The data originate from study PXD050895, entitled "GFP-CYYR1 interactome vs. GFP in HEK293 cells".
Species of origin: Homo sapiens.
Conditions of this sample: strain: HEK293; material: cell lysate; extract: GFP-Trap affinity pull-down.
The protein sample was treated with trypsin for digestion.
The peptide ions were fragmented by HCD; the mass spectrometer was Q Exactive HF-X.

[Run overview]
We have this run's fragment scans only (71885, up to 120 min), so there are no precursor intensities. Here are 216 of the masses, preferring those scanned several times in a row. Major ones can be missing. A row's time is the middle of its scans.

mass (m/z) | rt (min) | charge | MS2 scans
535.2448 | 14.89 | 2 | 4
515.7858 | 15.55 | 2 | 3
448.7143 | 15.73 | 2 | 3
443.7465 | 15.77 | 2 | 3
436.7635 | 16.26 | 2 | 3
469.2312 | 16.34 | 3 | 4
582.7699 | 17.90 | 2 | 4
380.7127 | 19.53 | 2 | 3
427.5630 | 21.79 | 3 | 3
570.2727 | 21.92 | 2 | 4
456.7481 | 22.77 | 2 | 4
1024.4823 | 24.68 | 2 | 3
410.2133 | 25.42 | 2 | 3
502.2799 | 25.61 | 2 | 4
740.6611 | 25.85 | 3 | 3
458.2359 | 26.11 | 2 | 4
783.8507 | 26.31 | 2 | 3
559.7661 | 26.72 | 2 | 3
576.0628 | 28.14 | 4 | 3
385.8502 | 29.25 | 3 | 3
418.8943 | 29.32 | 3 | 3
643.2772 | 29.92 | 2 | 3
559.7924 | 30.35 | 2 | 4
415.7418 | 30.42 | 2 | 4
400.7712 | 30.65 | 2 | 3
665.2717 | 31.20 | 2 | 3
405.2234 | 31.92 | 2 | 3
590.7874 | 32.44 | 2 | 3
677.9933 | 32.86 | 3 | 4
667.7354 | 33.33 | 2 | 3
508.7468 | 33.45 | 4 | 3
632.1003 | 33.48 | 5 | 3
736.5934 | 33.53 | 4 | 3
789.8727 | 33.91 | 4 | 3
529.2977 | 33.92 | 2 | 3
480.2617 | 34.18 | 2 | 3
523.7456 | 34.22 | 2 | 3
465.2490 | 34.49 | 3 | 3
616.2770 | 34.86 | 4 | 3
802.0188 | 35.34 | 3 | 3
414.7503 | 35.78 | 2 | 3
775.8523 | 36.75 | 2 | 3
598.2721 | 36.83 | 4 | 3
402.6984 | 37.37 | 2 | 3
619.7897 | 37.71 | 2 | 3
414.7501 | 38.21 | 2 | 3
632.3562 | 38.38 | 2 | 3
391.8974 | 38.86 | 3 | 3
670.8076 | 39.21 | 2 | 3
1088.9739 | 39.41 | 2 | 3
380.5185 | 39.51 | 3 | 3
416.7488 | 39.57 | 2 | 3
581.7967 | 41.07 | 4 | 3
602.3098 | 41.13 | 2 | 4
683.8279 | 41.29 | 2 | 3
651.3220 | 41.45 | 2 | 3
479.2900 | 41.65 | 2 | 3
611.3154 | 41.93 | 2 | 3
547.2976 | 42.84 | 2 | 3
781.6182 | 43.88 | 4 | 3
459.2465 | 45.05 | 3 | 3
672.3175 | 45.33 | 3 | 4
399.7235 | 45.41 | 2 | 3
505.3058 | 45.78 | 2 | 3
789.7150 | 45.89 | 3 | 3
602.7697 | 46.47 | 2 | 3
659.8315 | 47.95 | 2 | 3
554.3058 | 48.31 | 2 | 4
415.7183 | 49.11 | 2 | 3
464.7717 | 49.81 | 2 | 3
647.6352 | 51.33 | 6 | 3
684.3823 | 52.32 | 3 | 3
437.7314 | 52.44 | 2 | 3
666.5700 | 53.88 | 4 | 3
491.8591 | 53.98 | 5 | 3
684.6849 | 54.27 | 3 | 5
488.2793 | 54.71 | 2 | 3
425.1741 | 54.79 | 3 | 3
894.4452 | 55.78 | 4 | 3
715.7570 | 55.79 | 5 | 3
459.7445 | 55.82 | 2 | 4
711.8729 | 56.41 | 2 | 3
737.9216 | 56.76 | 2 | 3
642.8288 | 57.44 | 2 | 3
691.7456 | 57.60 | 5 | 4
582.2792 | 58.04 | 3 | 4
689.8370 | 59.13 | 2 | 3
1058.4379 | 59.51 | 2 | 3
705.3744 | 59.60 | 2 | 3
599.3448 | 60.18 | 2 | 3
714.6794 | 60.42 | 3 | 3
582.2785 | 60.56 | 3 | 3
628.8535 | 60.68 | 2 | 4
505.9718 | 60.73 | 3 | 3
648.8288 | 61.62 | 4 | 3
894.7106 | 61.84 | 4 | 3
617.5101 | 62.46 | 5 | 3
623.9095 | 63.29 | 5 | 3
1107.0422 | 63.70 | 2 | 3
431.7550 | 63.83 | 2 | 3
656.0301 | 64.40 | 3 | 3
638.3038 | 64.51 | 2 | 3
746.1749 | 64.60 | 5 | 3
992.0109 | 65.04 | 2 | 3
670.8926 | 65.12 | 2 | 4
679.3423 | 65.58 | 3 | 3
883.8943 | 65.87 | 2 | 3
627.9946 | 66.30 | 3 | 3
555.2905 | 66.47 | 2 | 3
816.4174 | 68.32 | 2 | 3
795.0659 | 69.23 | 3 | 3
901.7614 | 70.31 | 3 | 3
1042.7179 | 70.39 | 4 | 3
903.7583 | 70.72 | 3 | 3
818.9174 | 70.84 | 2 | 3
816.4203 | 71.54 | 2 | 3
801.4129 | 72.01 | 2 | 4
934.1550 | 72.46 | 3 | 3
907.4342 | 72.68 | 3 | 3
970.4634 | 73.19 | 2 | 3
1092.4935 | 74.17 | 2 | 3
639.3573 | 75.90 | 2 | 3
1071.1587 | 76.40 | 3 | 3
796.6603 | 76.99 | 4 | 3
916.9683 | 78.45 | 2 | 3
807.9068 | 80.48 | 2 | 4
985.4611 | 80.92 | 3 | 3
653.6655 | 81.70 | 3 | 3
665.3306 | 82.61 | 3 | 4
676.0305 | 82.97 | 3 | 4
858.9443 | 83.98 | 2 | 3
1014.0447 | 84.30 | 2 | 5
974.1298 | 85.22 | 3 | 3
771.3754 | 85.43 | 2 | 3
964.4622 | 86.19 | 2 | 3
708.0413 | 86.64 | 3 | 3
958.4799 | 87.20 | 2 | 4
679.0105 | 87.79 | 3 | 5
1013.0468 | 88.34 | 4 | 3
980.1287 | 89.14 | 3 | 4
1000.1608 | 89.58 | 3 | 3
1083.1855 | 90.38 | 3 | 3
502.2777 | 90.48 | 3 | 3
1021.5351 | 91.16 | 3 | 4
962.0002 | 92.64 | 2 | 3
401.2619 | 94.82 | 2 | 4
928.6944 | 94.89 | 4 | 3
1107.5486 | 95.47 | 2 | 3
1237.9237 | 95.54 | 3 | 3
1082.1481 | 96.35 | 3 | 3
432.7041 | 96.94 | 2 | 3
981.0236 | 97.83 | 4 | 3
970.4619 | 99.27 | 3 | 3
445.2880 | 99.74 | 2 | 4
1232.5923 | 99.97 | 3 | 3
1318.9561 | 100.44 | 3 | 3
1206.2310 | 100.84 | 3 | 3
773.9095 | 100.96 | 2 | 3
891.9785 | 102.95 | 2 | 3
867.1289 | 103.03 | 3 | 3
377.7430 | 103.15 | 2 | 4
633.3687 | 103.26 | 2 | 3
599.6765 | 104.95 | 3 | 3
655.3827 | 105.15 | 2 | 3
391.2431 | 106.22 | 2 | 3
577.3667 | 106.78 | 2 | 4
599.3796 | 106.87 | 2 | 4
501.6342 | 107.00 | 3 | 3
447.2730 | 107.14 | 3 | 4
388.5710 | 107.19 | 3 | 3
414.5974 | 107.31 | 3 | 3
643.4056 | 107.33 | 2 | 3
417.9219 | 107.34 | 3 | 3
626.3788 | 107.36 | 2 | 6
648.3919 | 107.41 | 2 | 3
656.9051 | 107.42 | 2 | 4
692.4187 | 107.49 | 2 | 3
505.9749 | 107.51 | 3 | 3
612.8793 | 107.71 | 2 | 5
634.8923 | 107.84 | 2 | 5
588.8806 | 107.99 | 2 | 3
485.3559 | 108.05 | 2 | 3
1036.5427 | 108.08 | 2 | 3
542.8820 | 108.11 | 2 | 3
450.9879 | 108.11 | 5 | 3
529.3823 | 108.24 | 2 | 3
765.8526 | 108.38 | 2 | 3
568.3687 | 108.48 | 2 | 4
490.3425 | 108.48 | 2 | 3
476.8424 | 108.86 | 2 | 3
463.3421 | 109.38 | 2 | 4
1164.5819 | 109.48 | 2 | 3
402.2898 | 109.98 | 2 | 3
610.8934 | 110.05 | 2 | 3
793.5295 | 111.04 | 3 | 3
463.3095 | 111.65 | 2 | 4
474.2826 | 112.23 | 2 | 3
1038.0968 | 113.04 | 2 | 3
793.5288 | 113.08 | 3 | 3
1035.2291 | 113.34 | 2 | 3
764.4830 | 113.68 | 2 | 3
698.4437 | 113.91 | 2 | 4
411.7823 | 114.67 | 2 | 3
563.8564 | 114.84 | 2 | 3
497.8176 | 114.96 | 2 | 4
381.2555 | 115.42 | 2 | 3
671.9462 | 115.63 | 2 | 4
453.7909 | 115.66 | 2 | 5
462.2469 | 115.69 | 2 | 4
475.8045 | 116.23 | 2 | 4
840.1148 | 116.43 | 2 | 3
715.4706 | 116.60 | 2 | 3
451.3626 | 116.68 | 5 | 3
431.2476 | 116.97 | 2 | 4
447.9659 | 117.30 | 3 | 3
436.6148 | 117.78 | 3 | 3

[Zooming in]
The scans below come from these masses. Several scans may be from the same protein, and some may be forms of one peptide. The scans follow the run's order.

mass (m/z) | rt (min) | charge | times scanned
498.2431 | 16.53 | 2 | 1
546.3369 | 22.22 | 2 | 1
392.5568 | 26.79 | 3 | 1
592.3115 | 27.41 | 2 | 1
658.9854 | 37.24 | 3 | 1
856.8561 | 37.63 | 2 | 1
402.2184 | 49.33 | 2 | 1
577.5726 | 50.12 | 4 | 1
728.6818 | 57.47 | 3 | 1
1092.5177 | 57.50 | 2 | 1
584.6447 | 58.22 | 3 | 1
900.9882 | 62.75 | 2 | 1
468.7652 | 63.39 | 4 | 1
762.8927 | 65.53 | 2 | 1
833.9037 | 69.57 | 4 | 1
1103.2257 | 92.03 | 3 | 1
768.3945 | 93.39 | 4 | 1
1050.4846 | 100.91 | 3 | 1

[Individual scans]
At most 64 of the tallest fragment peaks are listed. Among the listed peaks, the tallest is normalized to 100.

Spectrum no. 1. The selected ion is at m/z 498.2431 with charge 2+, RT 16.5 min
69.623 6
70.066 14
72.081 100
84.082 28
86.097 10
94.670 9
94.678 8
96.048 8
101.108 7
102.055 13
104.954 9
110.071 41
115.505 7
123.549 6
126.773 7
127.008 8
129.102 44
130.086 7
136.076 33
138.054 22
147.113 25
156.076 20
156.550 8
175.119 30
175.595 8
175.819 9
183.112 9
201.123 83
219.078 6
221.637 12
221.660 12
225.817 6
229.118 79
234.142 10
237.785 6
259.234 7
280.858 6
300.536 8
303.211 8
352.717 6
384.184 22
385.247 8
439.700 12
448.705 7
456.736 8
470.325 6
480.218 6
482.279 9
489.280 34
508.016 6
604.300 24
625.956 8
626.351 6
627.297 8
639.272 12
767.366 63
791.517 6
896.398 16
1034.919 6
Assignment: VEYDGERK
Confidence: 99%
Other possibilities: none
Protein: Serine/threonine-protein kinase PLK1 (PLK1, P53350)
Ions assigned:
72.081 → imm(V)
84.082 → imm(K-NH3)
101.108 → imm(K)
102.055 → imm(E)
129.102 → y1-H2O
130.086 → y1-NH3
136.076 → imm(Y)
147.113 → y1
201.123 → a2
229.118 → b2
303.211 → y2
384.184 → y6^2+
439.700 → y7-H2O^2+
448.705 → y7^2+
489.280 → y4
604.300 → y5
767.366 → y6
896.398 → y7

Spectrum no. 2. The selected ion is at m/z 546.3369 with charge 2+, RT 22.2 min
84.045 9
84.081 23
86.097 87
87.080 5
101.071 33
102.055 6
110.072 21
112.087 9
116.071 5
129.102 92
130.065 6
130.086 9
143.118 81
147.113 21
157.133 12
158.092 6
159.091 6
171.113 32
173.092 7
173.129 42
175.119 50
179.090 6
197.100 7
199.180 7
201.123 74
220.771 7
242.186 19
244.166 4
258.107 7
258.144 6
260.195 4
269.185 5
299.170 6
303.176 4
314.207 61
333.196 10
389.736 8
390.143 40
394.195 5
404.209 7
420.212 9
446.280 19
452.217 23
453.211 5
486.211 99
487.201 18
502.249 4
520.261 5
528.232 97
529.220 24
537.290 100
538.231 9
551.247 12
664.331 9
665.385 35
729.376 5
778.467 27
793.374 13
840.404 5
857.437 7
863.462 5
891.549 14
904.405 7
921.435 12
Assignment: SLLLKPHQR
Confidence: 99%
Other possibilities: none
Protein: Serine/threonine-protein kinase PLK1 (PLK1, P53350)
Ions assigned:
84.045 → imm(Q-NH3)
84.081 → imm(K-NH3)
86.097 → imm(L/I)
101.071 → imm(Q)
110.072 → imm(H)
112.087 → imm(R-NH3)
158.092 → y1-NH3
173.129 → a2
175.119 → y1
201.123 → b2
303.176 → y2
314.207 → b3
333.196 → y5^2+
389.736 → y6^2+
446.280 → y7^2+
520.261 → y4-NH3
537.290 → y4
665.385 → y5
778.467 → y6
891.549 → y7
Looks chimeric with: AVQEIM[Oxidation]QEK (2+, m/z 546.27): y1 147.113, b2 171.113, b3 299.170, y4 551.247, y5 664.331, y6 793.374, y7 921.435

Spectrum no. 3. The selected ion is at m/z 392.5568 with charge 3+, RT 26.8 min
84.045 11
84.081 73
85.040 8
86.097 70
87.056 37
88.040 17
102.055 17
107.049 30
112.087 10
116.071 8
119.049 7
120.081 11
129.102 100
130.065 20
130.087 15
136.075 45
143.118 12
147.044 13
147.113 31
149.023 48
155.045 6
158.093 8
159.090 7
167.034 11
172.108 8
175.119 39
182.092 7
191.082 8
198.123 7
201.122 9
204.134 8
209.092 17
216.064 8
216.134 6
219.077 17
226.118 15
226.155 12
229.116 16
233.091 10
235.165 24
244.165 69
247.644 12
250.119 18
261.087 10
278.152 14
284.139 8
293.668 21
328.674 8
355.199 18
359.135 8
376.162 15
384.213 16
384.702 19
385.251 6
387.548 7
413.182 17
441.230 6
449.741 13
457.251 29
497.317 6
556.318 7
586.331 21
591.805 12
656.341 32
Assignment: IRNISNTVMK
Confidence: 90%
Other possibilities: none
Protein: Heat shock 70 kDa protein 14 (HSPA14, Q0VDF9)
Ions assigned:
84.081 → imm(K-NH3)
86.097 → imm(L/I)
87.056 → imm(N)
112.087 → imm(R-NH3)
129.102 → y1-H2O
130.087 → y1-NH3
147.113 → y1
278.152 → y2
497.317 → b4

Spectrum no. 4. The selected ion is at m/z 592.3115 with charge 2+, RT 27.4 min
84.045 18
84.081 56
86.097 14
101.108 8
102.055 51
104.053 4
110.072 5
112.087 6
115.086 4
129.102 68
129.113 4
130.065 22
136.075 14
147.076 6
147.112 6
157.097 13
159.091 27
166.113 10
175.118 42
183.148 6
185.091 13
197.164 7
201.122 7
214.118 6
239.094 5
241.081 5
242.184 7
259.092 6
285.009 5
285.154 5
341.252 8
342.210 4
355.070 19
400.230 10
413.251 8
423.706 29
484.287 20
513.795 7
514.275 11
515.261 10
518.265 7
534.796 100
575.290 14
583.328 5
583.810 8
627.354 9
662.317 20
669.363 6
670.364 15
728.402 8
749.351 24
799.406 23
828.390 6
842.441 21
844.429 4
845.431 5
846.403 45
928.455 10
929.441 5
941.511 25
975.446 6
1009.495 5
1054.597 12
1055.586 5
Assignment: DLRGQVPGGER
Confidence: 90%
Other possibilities: none
Protein: Mapk-regulated corepressor-interacting protein 1 (MCRIP1, C9JLW8)
Ions assigned:
84.045 → imm(E-H2O)
86.097 → imm(L/I)
102.055 → imm(E)
112.087 → imm(R-NH3)
129.113 → imm(R)
175.118 → y1
201.122 → a2
285.154 → internal-GQV
515.261 → y5
534.796 → y10^2+
583.810 → p-NH3^2+
669.363 → b6
799.406 → y8
1009.495 → b10
Looks chimeric with: KAAAAAWEEPSSGNGTAR (3+, m/z 591.96): b4 342.210, b5 413.251, b6 484.287, y5 518.265, y6 575.290, y7 662.317, b7 670.364, y8 749.351, y9 846.403, b9 928.455, y10 975.446

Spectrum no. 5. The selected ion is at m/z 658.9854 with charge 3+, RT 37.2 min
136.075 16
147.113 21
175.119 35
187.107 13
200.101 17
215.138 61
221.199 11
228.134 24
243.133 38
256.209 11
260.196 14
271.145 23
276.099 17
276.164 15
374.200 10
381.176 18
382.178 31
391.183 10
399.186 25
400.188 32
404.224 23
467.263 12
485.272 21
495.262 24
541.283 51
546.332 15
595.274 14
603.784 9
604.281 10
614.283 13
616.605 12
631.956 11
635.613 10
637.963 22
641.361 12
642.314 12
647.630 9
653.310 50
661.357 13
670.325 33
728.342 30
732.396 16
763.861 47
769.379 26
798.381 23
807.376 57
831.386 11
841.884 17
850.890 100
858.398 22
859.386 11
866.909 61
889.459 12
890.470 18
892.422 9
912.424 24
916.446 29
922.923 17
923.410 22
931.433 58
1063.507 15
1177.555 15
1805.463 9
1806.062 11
Assignment: LEASRPDFFNQEHQTR
Confidence: 99%
Other possibilities: none
Protein: Cytosolic iron-sulfur assembly component 3 (CIAO3, Q9H6Q4)
Ions assigned:
175.119 → y1
215.138 → a2
243.133 → b2
271.145 → y4^2+
276.164 → y2
391.183 → y6-NH3^2+
404.224 → y3
541.283 → y4
595.274 → y9-NH3^2+
603.784 → y9^2+
604.281 → y9^2+ M+1
653.310 → b11^2+
670.325 → y5
769.379 → b7
798.381 → y6
831.386 → y13^2+
841.884 → b14-NH3^2+
858.398 → y14-NH3^2+
866.909 → y14^2+
912.424 → y7
916.446 → b8
922.923 → y15-NH3^2+
931.433 → y15^2+
1063.507 → b9
1177.555 → b10

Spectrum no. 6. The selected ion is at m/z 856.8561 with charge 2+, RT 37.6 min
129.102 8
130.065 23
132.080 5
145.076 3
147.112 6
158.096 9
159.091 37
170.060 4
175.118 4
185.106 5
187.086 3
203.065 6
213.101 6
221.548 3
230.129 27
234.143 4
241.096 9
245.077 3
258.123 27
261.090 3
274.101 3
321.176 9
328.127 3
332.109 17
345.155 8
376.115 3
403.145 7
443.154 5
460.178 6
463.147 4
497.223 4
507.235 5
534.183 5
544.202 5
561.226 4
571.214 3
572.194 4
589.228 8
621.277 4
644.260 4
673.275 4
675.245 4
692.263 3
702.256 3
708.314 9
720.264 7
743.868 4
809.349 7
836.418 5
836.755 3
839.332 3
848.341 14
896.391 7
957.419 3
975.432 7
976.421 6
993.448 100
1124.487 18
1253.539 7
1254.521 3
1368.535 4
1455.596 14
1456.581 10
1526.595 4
Assignment: WASDEMPSTSNGESSK
Confidence: 99%
Other possibilities: none
Protein: E3 ubiquitin-protein ligase RNF220 (RNF220, Q5VTB9)
Ions assigned:
129.102 → y1-H2O
147.112 → y1
159.091 → imm(W)
203.065 → internal-SD
230.129 → a2
234.143 → y2
245.077 → internal-DE
258.123 → b2
261.090 → internal-EM
274.101 → internal-ASD
321.176 → y3
332.109 → internal-SDE
345.155 → b3
376.115 → internal-DEM
403.145 → internal-ASDE
460.178 → b4
463.147 → internal-SDEM
497.223 → y10^2+
507.235 → y5
561.226 → a5
571.214 → b5-H2O
589.228 → b5
621.277 → y6
702.256 → b6-H2O
708.314 → y7
720.264 → b6
809.349 → y8
848.341 → p-NH3^2+
896.391 → y9
975.432 → y10-H2O
976.421 → y10-NH3
993.448 → y10
1124.487 → y11
1253.539 → y12
1368.535 → y13
1455.596 → y14

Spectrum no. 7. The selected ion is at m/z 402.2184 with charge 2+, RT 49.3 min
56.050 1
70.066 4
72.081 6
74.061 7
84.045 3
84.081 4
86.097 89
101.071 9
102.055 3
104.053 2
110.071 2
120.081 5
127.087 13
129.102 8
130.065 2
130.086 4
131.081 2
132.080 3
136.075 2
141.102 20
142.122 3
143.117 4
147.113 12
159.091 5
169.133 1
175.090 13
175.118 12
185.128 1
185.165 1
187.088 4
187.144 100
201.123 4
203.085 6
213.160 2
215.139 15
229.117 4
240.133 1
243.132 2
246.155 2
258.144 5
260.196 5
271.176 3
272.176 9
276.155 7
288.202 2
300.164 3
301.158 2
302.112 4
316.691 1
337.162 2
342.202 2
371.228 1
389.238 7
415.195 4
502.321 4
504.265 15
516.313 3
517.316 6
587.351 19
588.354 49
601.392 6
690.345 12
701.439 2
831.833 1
Assignment: LSGIEER
Confidence: 25%
Other possibilities: SAQQELK 10%
More than one sequence is compatible with the scan.
Ions assigned, taking the likeliest candidate:
84.045 → imm(E-H2O)
86.097 → imm(L/I)
102.055 → imm(E)
175.118 → y1
201.123 → b2
240.133 → b3-H2O
258.144 → b3
337.162 → y6-NH3^2+
371.228 → b4
415.195 → y3-H2O
690.345 → y6

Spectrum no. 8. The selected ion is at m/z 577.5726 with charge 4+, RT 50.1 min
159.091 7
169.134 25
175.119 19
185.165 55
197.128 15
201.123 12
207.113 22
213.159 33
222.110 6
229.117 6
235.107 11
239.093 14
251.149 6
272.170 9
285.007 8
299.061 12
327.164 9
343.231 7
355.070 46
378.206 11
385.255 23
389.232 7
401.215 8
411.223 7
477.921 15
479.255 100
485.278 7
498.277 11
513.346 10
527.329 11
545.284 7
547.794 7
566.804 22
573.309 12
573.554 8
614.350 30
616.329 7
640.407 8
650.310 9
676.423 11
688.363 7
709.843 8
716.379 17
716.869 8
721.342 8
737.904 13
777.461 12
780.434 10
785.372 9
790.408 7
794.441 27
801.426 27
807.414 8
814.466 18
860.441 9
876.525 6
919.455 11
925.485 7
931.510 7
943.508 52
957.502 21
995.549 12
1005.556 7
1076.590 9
Assignment: HAARELFGIHVAEVTYKPLR
Confidence: 99%
Other possibilities: none
Protein: Cytosolic iron-sulfur assembly component 3 (CIAO3, Q9H6Q4)
Ions assigned:
175.119 → y1
378.206 → b10^3+
385.255 → y3
389.232 → y6^2+
411.223 → b11^3+
477.921 → b13^3+
498.277 → b9^2+
513.346 → y4
566.804 → b10^2+
573.309 → p-NH3^4+
573.554 → p-NH3^4+ M+1
616.329 → b11^2+
676.423 → y5
716.379 → b13^2+
777.461 → y6
807.414 → b7-H2O
876.525 → y7
995.549 → b9
1005.556 → y8
1076.590 → y9

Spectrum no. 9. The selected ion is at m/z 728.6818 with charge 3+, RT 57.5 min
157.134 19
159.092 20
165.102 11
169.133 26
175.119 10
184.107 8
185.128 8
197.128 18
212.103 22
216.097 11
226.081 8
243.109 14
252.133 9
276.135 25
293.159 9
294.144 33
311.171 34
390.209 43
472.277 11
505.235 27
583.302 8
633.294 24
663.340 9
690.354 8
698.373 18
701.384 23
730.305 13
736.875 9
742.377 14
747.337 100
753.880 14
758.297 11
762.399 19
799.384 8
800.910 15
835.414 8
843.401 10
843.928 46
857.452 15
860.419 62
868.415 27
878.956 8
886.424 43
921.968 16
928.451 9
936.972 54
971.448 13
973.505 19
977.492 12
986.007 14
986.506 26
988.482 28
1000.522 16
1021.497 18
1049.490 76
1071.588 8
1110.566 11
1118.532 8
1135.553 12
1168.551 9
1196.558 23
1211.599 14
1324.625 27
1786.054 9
Assignment: IRIEDDGSYFQINQDGGTR
Confidence: 99%
Other possibilities: none
Protein: Cytosolic iron-sulfur assembly component 3 (CIAO3, Q9H6Q4)
Ions assigned:
175.119 → y1
216.097 → internal-GGT
243.109 → internal-NQ
276.135 → internal-FQ
390.209 → y4
505.235 → y5
633.294 → y6
730.305 → y7-NH3
742.377 → b6
747.337 → y7
799.384 → b7
843.401 → y8-NH3
860.419 → y8
868.415 → b8-H2O
886.424 → b8
971.448 → y9-NH3
988.482 → y9
1021.497 → a9
1049.490 → b9
1118.532 → y10-NH3
1135.553 → y10
1196.558 → b10
1324.625 → b11

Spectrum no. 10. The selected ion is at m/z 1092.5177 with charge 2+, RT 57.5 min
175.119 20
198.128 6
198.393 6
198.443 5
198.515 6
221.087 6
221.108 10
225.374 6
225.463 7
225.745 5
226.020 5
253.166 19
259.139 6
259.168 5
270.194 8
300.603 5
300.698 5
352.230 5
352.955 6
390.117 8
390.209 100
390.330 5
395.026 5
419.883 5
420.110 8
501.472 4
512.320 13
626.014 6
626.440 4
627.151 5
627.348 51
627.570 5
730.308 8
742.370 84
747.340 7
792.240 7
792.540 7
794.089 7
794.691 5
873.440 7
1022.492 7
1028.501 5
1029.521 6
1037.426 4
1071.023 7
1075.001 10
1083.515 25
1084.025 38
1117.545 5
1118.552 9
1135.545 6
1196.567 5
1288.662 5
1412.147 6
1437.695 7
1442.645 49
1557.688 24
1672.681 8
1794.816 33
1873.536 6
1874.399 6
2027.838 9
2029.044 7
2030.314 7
Same neutral mass as scan 9, in a different charge state and at about the same time. Shared peaks include scan 9's b6, b10, y1, y4, y7 and y10.
Assignment: IRIEDDGSYFQINQDGGTR
Confidence: 99%
Other possibilities: none
Protein: Cytosolic iron-sulfur assembly component 3 (CIAO3, Q9H6Q4)
Ions assigned:
175.119 → y1
253.166 → b2-NH3
259.139 → y2-NH3
270.194 → b2
390.209 → y4
512.320 → b4
627.348 → b5
730.308 → y7-NH3
742.370 → b6
747.340 → y7
1083.515 → p-H2O^2+
1084.025 → p-H2O^2+ M+1
1117.545 → y10-H2O
1135.545 → y10
1196.567 → b10
1437.695 → b12
1442.645 → y13
1557.688 → y14
1794.816 → b15

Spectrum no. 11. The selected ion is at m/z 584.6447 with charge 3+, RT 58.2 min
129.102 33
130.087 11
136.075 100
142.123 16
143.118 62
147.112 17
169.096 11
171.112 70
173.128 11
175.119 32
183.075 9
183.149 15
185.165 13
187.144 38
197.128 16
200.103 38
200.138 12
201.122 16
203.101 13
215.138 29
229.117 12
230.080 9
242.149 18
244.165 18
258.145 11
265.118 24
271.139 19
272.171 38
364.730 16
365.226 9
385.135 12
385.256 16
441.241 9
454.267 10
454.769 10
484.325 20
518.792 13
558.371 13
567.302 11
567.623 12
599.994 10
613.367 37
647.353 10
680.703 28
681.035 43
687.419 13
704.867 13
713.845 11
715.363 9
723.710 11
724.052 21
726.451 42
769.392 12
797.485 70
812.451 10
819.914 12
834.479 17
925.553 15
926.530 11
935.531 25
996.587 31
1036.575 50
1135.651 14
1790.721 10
Assignment: ITEDSAVTTFEALKAR
Confidence: 99%
Other possibilities: none
Protein: E3 ubiquitin-protein ligase RNF220 (RNF220, Q5VTB9)
Ions assigned:
175.119 → y1
187.144 → a2
197.128 → b2-H2O
215.138 → b2
258.145 → internal-SAV
518.792 → y9^2+
558.371 → y5
647.353 → y12^2+
687.419 → y6
704.867 → y13^2+
769.392 → y14^2+
819.914 → y15^2+
834.479 → y7
935.531 → y8
1036.575 → y9
1135.651 → y10
Looks chimeric with: AVAQALEVIPR (2+, m/z 583.85): b2 171.112, b3 242.149, y2 272.171, y3 385.256, b5 441.241, y4 484.325, y5 613.367, y6 726.451, y7 797.485, y9 996.587

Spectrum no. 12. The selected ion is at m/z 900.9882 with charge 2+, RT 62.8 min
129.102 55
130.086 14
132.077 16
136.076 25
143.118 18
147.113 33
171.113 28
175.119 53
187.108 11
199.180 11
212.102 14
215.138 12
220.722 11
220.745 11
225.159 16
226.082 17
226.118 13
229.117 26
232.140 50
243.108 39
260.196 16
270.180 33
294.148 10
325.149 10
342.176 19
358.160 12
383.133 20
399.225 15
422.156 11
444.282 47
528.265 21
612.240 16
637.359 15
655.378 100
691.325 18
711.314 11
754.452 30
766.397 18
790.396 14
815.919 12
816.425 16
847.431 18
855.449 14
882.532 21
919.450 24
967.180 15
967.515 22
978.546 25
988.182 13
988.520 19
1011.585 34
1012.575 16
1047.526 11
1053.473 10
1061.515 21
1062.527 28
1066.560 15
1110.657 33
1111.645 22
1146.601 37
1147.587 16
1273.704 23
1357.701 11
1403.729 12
Assignment: GLVEEYVEKVPNPSLK
Confidence: 99%
Other possibilities: none
Protein: Mapk-regulated corepressor-interacting protein 1 (MCRIP1, C9JLW8)
Ions assigned:
129.102 → y1-H2O
130.086 → y1-NH3
136.076 → imm(Y)
143.118 → a2
147.113 → y1
171.113 → b2
212.102 → internal-PN
229.117 → internal-VE
260.196 → y2
270.180 → b3
358.160 → internal-VEE
399.225 → b4
422.156 → internal-EEY
444.282 → y4
528.265 → b5
637.359 → y11^2+
655.378 → y6
691.325 → b6
754.452 → y7
766.397 → y13^2+
790.396 → b7
882.532 → y8
919.450 → b8
1011.585 → y9
1047.526 → b9
1110.657 → y10
1146.601 → b10
1273.704 → y11
1357.701 → b12

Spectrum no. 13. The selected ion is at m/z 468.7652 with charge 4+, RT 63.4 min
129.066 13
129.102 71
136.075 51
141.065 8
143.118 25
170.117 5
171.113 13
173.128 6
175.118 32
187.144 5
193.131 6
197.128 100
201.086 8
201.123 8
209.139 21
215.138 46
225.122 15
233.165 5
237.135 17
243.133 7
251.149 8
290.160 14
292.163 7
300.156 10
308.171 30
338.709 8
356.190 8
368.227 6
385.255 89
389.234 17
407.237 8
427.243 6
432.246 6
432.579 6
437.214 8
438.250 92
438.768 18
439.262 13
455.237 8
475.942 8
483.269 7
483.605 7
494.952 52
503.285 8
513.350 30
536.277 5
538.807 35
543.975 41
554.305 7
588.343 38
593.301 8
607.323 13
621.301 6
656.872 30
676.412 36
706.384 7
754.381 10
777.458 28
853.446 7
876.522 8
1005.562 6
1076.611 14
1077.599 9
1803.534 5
Against scan 8, this peptide measures about 435.23 Da lighter. The peaks in common include that scan's y3, y4, y5, y6, y6^2+, y7, y8 and y9.
Assignment: ELFGIHVAEVTYKPLR
Confidence: 99%
Other possibilities: none
Protein: Cytosolic iron-sulfur assembly component 3 (CIAO3, Q9H6Q4)
Ions assigned:
136.075 → imm(Y)
143.118 → internal-GI-CO
171.113 → internal-GI
173.128 → internal-VT-CO
175.118 → y1
193.131 → y3^2+
201.086 → internal-AE
201.123 → internal-VT
209.139 → internal-HV-CO
215.138 → a2
225.122 → b2-H2O
237.135 → internal-HV
243.133 → b2
251.149 → internal-IH
292.163 → internal-YK
300.156 → internal-VAE
308.171 → internal-GIH
338.709 → y5^2+
368.227 → y3-NH3
385.255 → y3
389.234 → y6^2+
407.237 → internal-GIHV
437.214 → internal-HVAE
438.250 → y11^3+
438.768 → y7^2+
455.237 → internal-FGIH
475.942 → y12^3+
494.952 → y13^3+
503.285 → y8^2+
513.350 → y4
538.807 → y9^2+
543.975 → y14^3+
588.343 → y10^2+
656.872 → y11^2+
676.412 → y5
777.458 → y6
876.522 → y7
1005.562 → y8
1076.611 → y9

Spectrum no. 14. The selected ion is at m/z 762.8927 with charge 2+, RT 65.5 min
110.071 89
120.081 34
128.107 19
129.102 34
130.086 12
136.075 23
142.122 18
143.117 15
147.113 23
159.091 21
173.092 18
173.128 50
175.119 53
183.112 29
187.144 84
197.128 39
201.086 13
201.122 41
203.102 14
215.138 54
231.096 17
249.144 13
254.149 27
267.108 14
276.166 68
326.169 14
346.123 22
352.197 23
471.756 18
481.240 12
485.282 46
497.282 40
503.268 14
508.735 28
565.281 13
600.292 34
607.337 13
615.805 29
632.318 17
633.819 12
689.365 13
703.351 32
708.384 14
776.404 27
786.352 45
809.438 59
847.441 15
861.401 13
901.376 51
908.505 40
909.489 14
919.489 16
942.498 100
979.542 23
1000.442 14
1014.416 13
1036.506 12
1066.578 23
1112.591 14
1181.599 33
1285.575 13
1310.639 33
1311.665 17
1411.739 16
Compared with scan 11, the neutral mass is about 227.14 Da lighter. The peaks in common include scan 11's b2. Moved by the same mass: that scan's y7 to 607.337 (y5 here), y8 to 708.384 (y6 here), y9 to 809.438 (y7 here), y10 to 908.505 (y8 here).
Assignment: ITEDSAVTTFEALK
Confidence: 99%
Other possibilities: none
Protein: E3 ubiquitin-protein ligase RNF220 (RNF220, Q5VTB9)
Ions assigned:
120.081 → imm(F)
129.102 → y1-H2O
130.086 → y1-NH3
147.113 → y1
187.144 → a2
197.128 → b2-H2O
215.138 → b2
326.169 → b3-H2O
346.123 → internal-TED
607.337 → y5
708.384 → y6
809.438 → y7
908.505 → y8
979.542 → y9
1066.578 → y10
1181.599 → y11
1310.639 → y12
Looks chimeric with: VTAVDWHFEEAVDGECPPQR (3+, m/z 762.35): y1 175.119, b2 201.122, y4 497.282, y5 600.292, y7 786.352, y8 901.376, y9 1000.442, b11 1285.575

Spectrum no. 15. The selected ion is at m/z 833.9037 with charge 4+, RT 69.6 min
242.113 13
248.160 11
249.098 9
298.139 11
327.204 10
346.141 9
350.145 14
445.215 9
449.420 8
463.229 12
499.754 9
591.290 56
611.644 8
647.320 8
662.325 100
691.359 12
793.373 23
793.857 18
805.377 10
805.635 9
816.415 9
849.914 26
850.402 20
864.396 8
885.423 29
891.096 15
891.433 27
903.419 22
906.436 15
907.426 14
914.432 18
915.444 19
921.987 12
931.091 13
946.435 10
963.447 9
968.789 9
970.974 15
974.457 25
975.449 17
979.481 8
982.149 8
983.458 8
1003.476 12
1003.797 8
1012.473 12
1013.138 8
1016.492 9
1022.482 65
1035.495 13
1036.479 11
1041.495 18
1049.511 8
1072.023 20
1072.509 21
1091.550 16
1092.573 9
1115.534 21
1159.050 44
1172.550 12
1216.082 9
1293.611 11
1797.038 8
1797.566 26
Assignment: [Gln->pyro-Glu]-QHTLQAPGSISSVCLELYESDGKNSAKEETK
Confidence: 99%
Other possibilities: none
Protein: Heat shock 70 kDa protein 14 (HSPA14, Q0VDF9)
Ions assigned:
242.113 → internal-PGS
248.160 → y2
249.098 → b2
346.141 → internal-CLE
350.145 → b3
445.215 → b4-H2O
463.229 → b4
499.754 → b10-H2O^2+
591.290 → b5
647.320 → y12^2+
662.325 → b6
793.373 → y14^2+
816.415 → b8
849.914 → y15^2+
885.423 → b9-H2O
891.096 → y25^3+
891.433 → y25^3+ M+1
903.419 → b9
906.436 → y8
914.432 → y16^2+
970.974 → y17^2+
1022.482 → y18^2+
1072.023 → y19^2+
1091.550 → y10
1115.534 → y20^2+
1159.050 → y21^2+
1172.550 → b12-H2O
1293.611 → y12

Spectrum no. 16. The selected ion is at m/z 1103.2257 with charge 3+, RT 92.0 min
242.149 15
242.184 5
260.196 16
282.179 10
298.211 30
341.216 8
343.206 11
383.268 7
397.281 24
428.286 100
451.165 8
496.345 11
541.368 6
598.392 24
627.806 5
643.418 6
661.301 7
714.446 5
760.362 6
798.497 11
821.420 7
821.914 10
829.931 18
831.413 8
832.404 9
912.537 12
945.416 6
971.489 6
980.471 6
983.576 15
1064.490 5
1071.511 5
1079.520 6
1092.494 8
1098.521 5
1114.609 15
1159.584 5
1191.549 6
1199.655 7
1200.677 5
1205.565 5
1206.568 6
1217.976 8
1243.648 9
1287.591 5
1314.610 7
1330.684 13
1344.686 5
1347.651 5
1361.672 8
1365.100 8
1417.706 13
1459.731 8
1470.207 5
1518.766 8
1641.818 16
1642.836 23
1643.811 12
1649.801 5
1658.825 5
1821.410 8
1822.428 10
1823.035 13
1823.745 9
Assignment: AILVVFANKQDMEQAMTSSEMANSLGLPALK
Confidence: 99%
Other possibilities: none
Protein: ADP-ribosylation factor-like protein 1 (ARL1, P40616)
Ions assigned:
242.184 → y2-H2O
260.196 → y2
282.179 → internal-LPA
298.211 → b3
397.281 → b4
428.286 → y4
496.345 → b5
541.368 → y5
598.392 → y6
643.418 → b6
714.446 → b7
798.497 → y8
821.420 → b15-NH3^2+
829.931 → b15^2+
912.537 → y9
980.471 → b18-H2O^2+
983.576 → y10
1114.609 → y11
1199.655 → b11
1243.648 → y12
1330.684 → y13
1417.706 → y14
1459.731 → b13
1518.766 → y15
1641.818 → b15-NH3
1649.801 → y16
1658.825 → b15

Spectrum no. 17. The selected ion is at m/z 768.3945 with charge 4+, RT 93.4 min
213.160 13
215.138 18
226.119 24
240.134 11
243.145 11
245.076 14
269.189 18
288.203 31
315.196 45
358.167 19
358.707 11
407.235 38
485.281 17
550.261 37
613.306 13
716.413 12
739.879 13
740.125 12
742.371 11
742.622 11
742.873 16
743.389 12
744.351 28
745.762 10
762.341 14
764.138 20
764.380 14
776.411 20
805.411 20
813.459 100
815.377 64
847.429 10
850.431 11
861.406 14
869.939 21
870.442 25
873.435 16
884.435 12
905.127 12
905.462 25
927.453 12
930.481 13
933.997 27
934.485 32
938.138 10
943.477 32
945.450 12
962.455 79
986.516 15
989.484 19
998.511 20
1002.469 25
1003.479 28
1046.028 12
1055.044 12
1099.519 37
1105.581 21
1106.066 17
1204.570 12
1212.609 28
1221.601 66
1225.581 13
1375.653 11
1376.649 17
Assignment: NKDFQEVTLEKEGQVLLHFAMAYGFR
Confidence: 99%
Other possibilities: none
Protein: Cytosolic iron-sulfur assembly component 3 (CIAO3, Q9H6Q4)
Ions assigned:
213.160 → internal-VL
215.138 → internal-TL
226.119 → b2-NH3
243.145 → b2
358.167 → b3
550.261 → y9^2+
613.306 → y5
739.879 → y25^4+
740.125 → y25^4+ M+1
744.351 → y6
762.341 → b6
764.138 → p-NH3^4+
776.411 → b20^3+
805.411 → y14^2+
815.377 → y7
861.406 → b7
869.939 → y15^2+
870.442 → y15^2+ M+1
873.435 → b15^2+
905.127 → y23^3+
905.462 → y23^3+ M+1
933.997 → y16^2+
943.477 → y24^3+
962.455 → b8
986.516 → b17^2+
998.511 → y17^2+
1046.028 → b18-H2O^2+
1055.044 → b18^2+
1099.519 → y9
1105.581 → y19^2+
1204.570 → b10
1212.609 → y10

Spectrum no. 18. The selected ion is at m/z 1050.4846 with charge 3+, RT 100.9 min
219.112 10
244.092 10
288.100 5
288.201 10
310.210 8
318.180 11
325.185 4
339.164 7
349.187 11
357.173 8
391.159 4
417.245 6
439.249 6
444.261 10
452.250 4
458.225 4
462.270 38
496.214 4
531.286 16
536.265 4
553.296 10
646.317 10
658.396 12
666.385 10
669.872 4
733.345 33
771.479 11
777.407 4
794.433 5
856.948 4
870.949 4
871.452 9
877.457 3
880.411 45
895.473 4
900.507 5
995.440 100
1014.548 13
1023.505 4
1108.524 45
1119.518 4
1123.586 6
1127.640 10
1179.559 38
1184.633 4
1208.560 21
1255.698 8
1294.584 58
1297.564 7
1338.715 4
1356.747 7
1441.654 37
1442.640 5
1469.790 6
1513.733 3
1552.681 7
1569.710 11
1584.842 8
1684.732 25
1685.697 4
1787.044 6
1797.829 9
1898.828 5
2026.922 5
Assignment: FAVVMADPPWDIHMELPYGTLTDDEMR
Confidence: 60%
Other possibilities: none
Protein: N(6)-adenosine-methyltransferase catalytic subunit METTL3 (METTL3, Q86U44), if the peptide is right
Ions assigned:
219.112 → b2
318.180 → b3
417.245 → b4
1208.560 → y20^2+
1297.564 → y11

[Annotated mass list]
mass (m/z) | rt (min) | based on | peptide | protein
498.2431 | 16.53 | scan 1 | VEYDGERK | PLK1
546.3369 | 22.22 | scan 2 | SLLLKPHQR | PLK1
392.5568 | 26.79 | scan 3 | IRNISNTVMK | HSPA14
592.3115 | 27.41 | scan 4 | DLRGQVPGGER | MCRIP1
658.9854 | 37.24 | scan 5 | LEASRPDFFNQEHQTR | CIAO3
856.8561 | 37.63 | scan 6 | WASDEMPSTSNGESSK | RNF220
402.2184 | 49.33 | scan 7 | LSGIEER (only a guess) | -
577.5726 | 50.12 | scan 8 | HAARELFGIHVAEVTYKPLR | CIAO3
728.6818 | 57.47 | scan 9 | IRIEDDGSYFQINQDGGTR | CIAO3
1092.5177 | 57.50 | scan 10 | IRIEDDGSYFQINQDGGTR | CIAO3
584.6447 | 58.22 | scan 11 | ITEDSAVTTFEALKAR | RNF220
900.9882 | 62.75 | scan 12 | GLVEEYVEKVPNPSLK | MCRIP1
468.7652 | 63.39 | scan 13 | ELFGIHVAEVTYKPLR | CIAO3
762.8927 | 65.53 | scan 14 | ITEDSAVTTFEALK | RNF220
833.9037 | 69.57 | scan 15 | [Gln->pyro-Glu]-QHTLQAPGSISSVCLELYESDGKNSAKEETK | HSPA14
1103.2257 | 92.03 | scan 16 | AILVVFANKQDMEQAMTSSEMANSLGLPALK | ARL1
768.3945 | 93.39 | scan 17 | NKDFQEVTLEKEGQVLLHFAMAYGFR | CIAO3
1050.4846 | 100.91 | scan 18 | FAVVMADPPWDIHMELPYGTLTDDEMR (uncertain) | METTL3, if the peptide is right

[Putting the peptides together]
- Scans 1 and 2: 2 peptides of Serine/threonine-protein kinase PLK1 (PLK1, P53350). These scans cover residues 87-95 and 201-208 of its 603 residues.
- Scans 3 and 15: 2 peptides of Heat shock 70 kDa protein 14 (HSPA14, Q0VDF9). These scans cover residues 57-66 and 427-457 of its 509 residues.
- Scans 4 and 12: 2 peptides of Mapk-regulated corepressor-interacting protein 1 (MCRIP1, C9JLW8). These scans cover residues 50-76 of its 97 residues.
- Scans 5, 8, 9, 10, 13 and 17: 5 peptides of Cytosolic iron-sulfur assembly component 3 (CIAO3, Q9H6Q4). These scans cover residues 41-59, 251-266 and 326-371 of its 476 residues.
- Scans 6, 11 and 14: 3 peptides of E3 ubiquitin-protein ligase RNF220 (RNF220, Q5VTB9). These scans cover residues 452-467 and 483-498 of its 566 residues.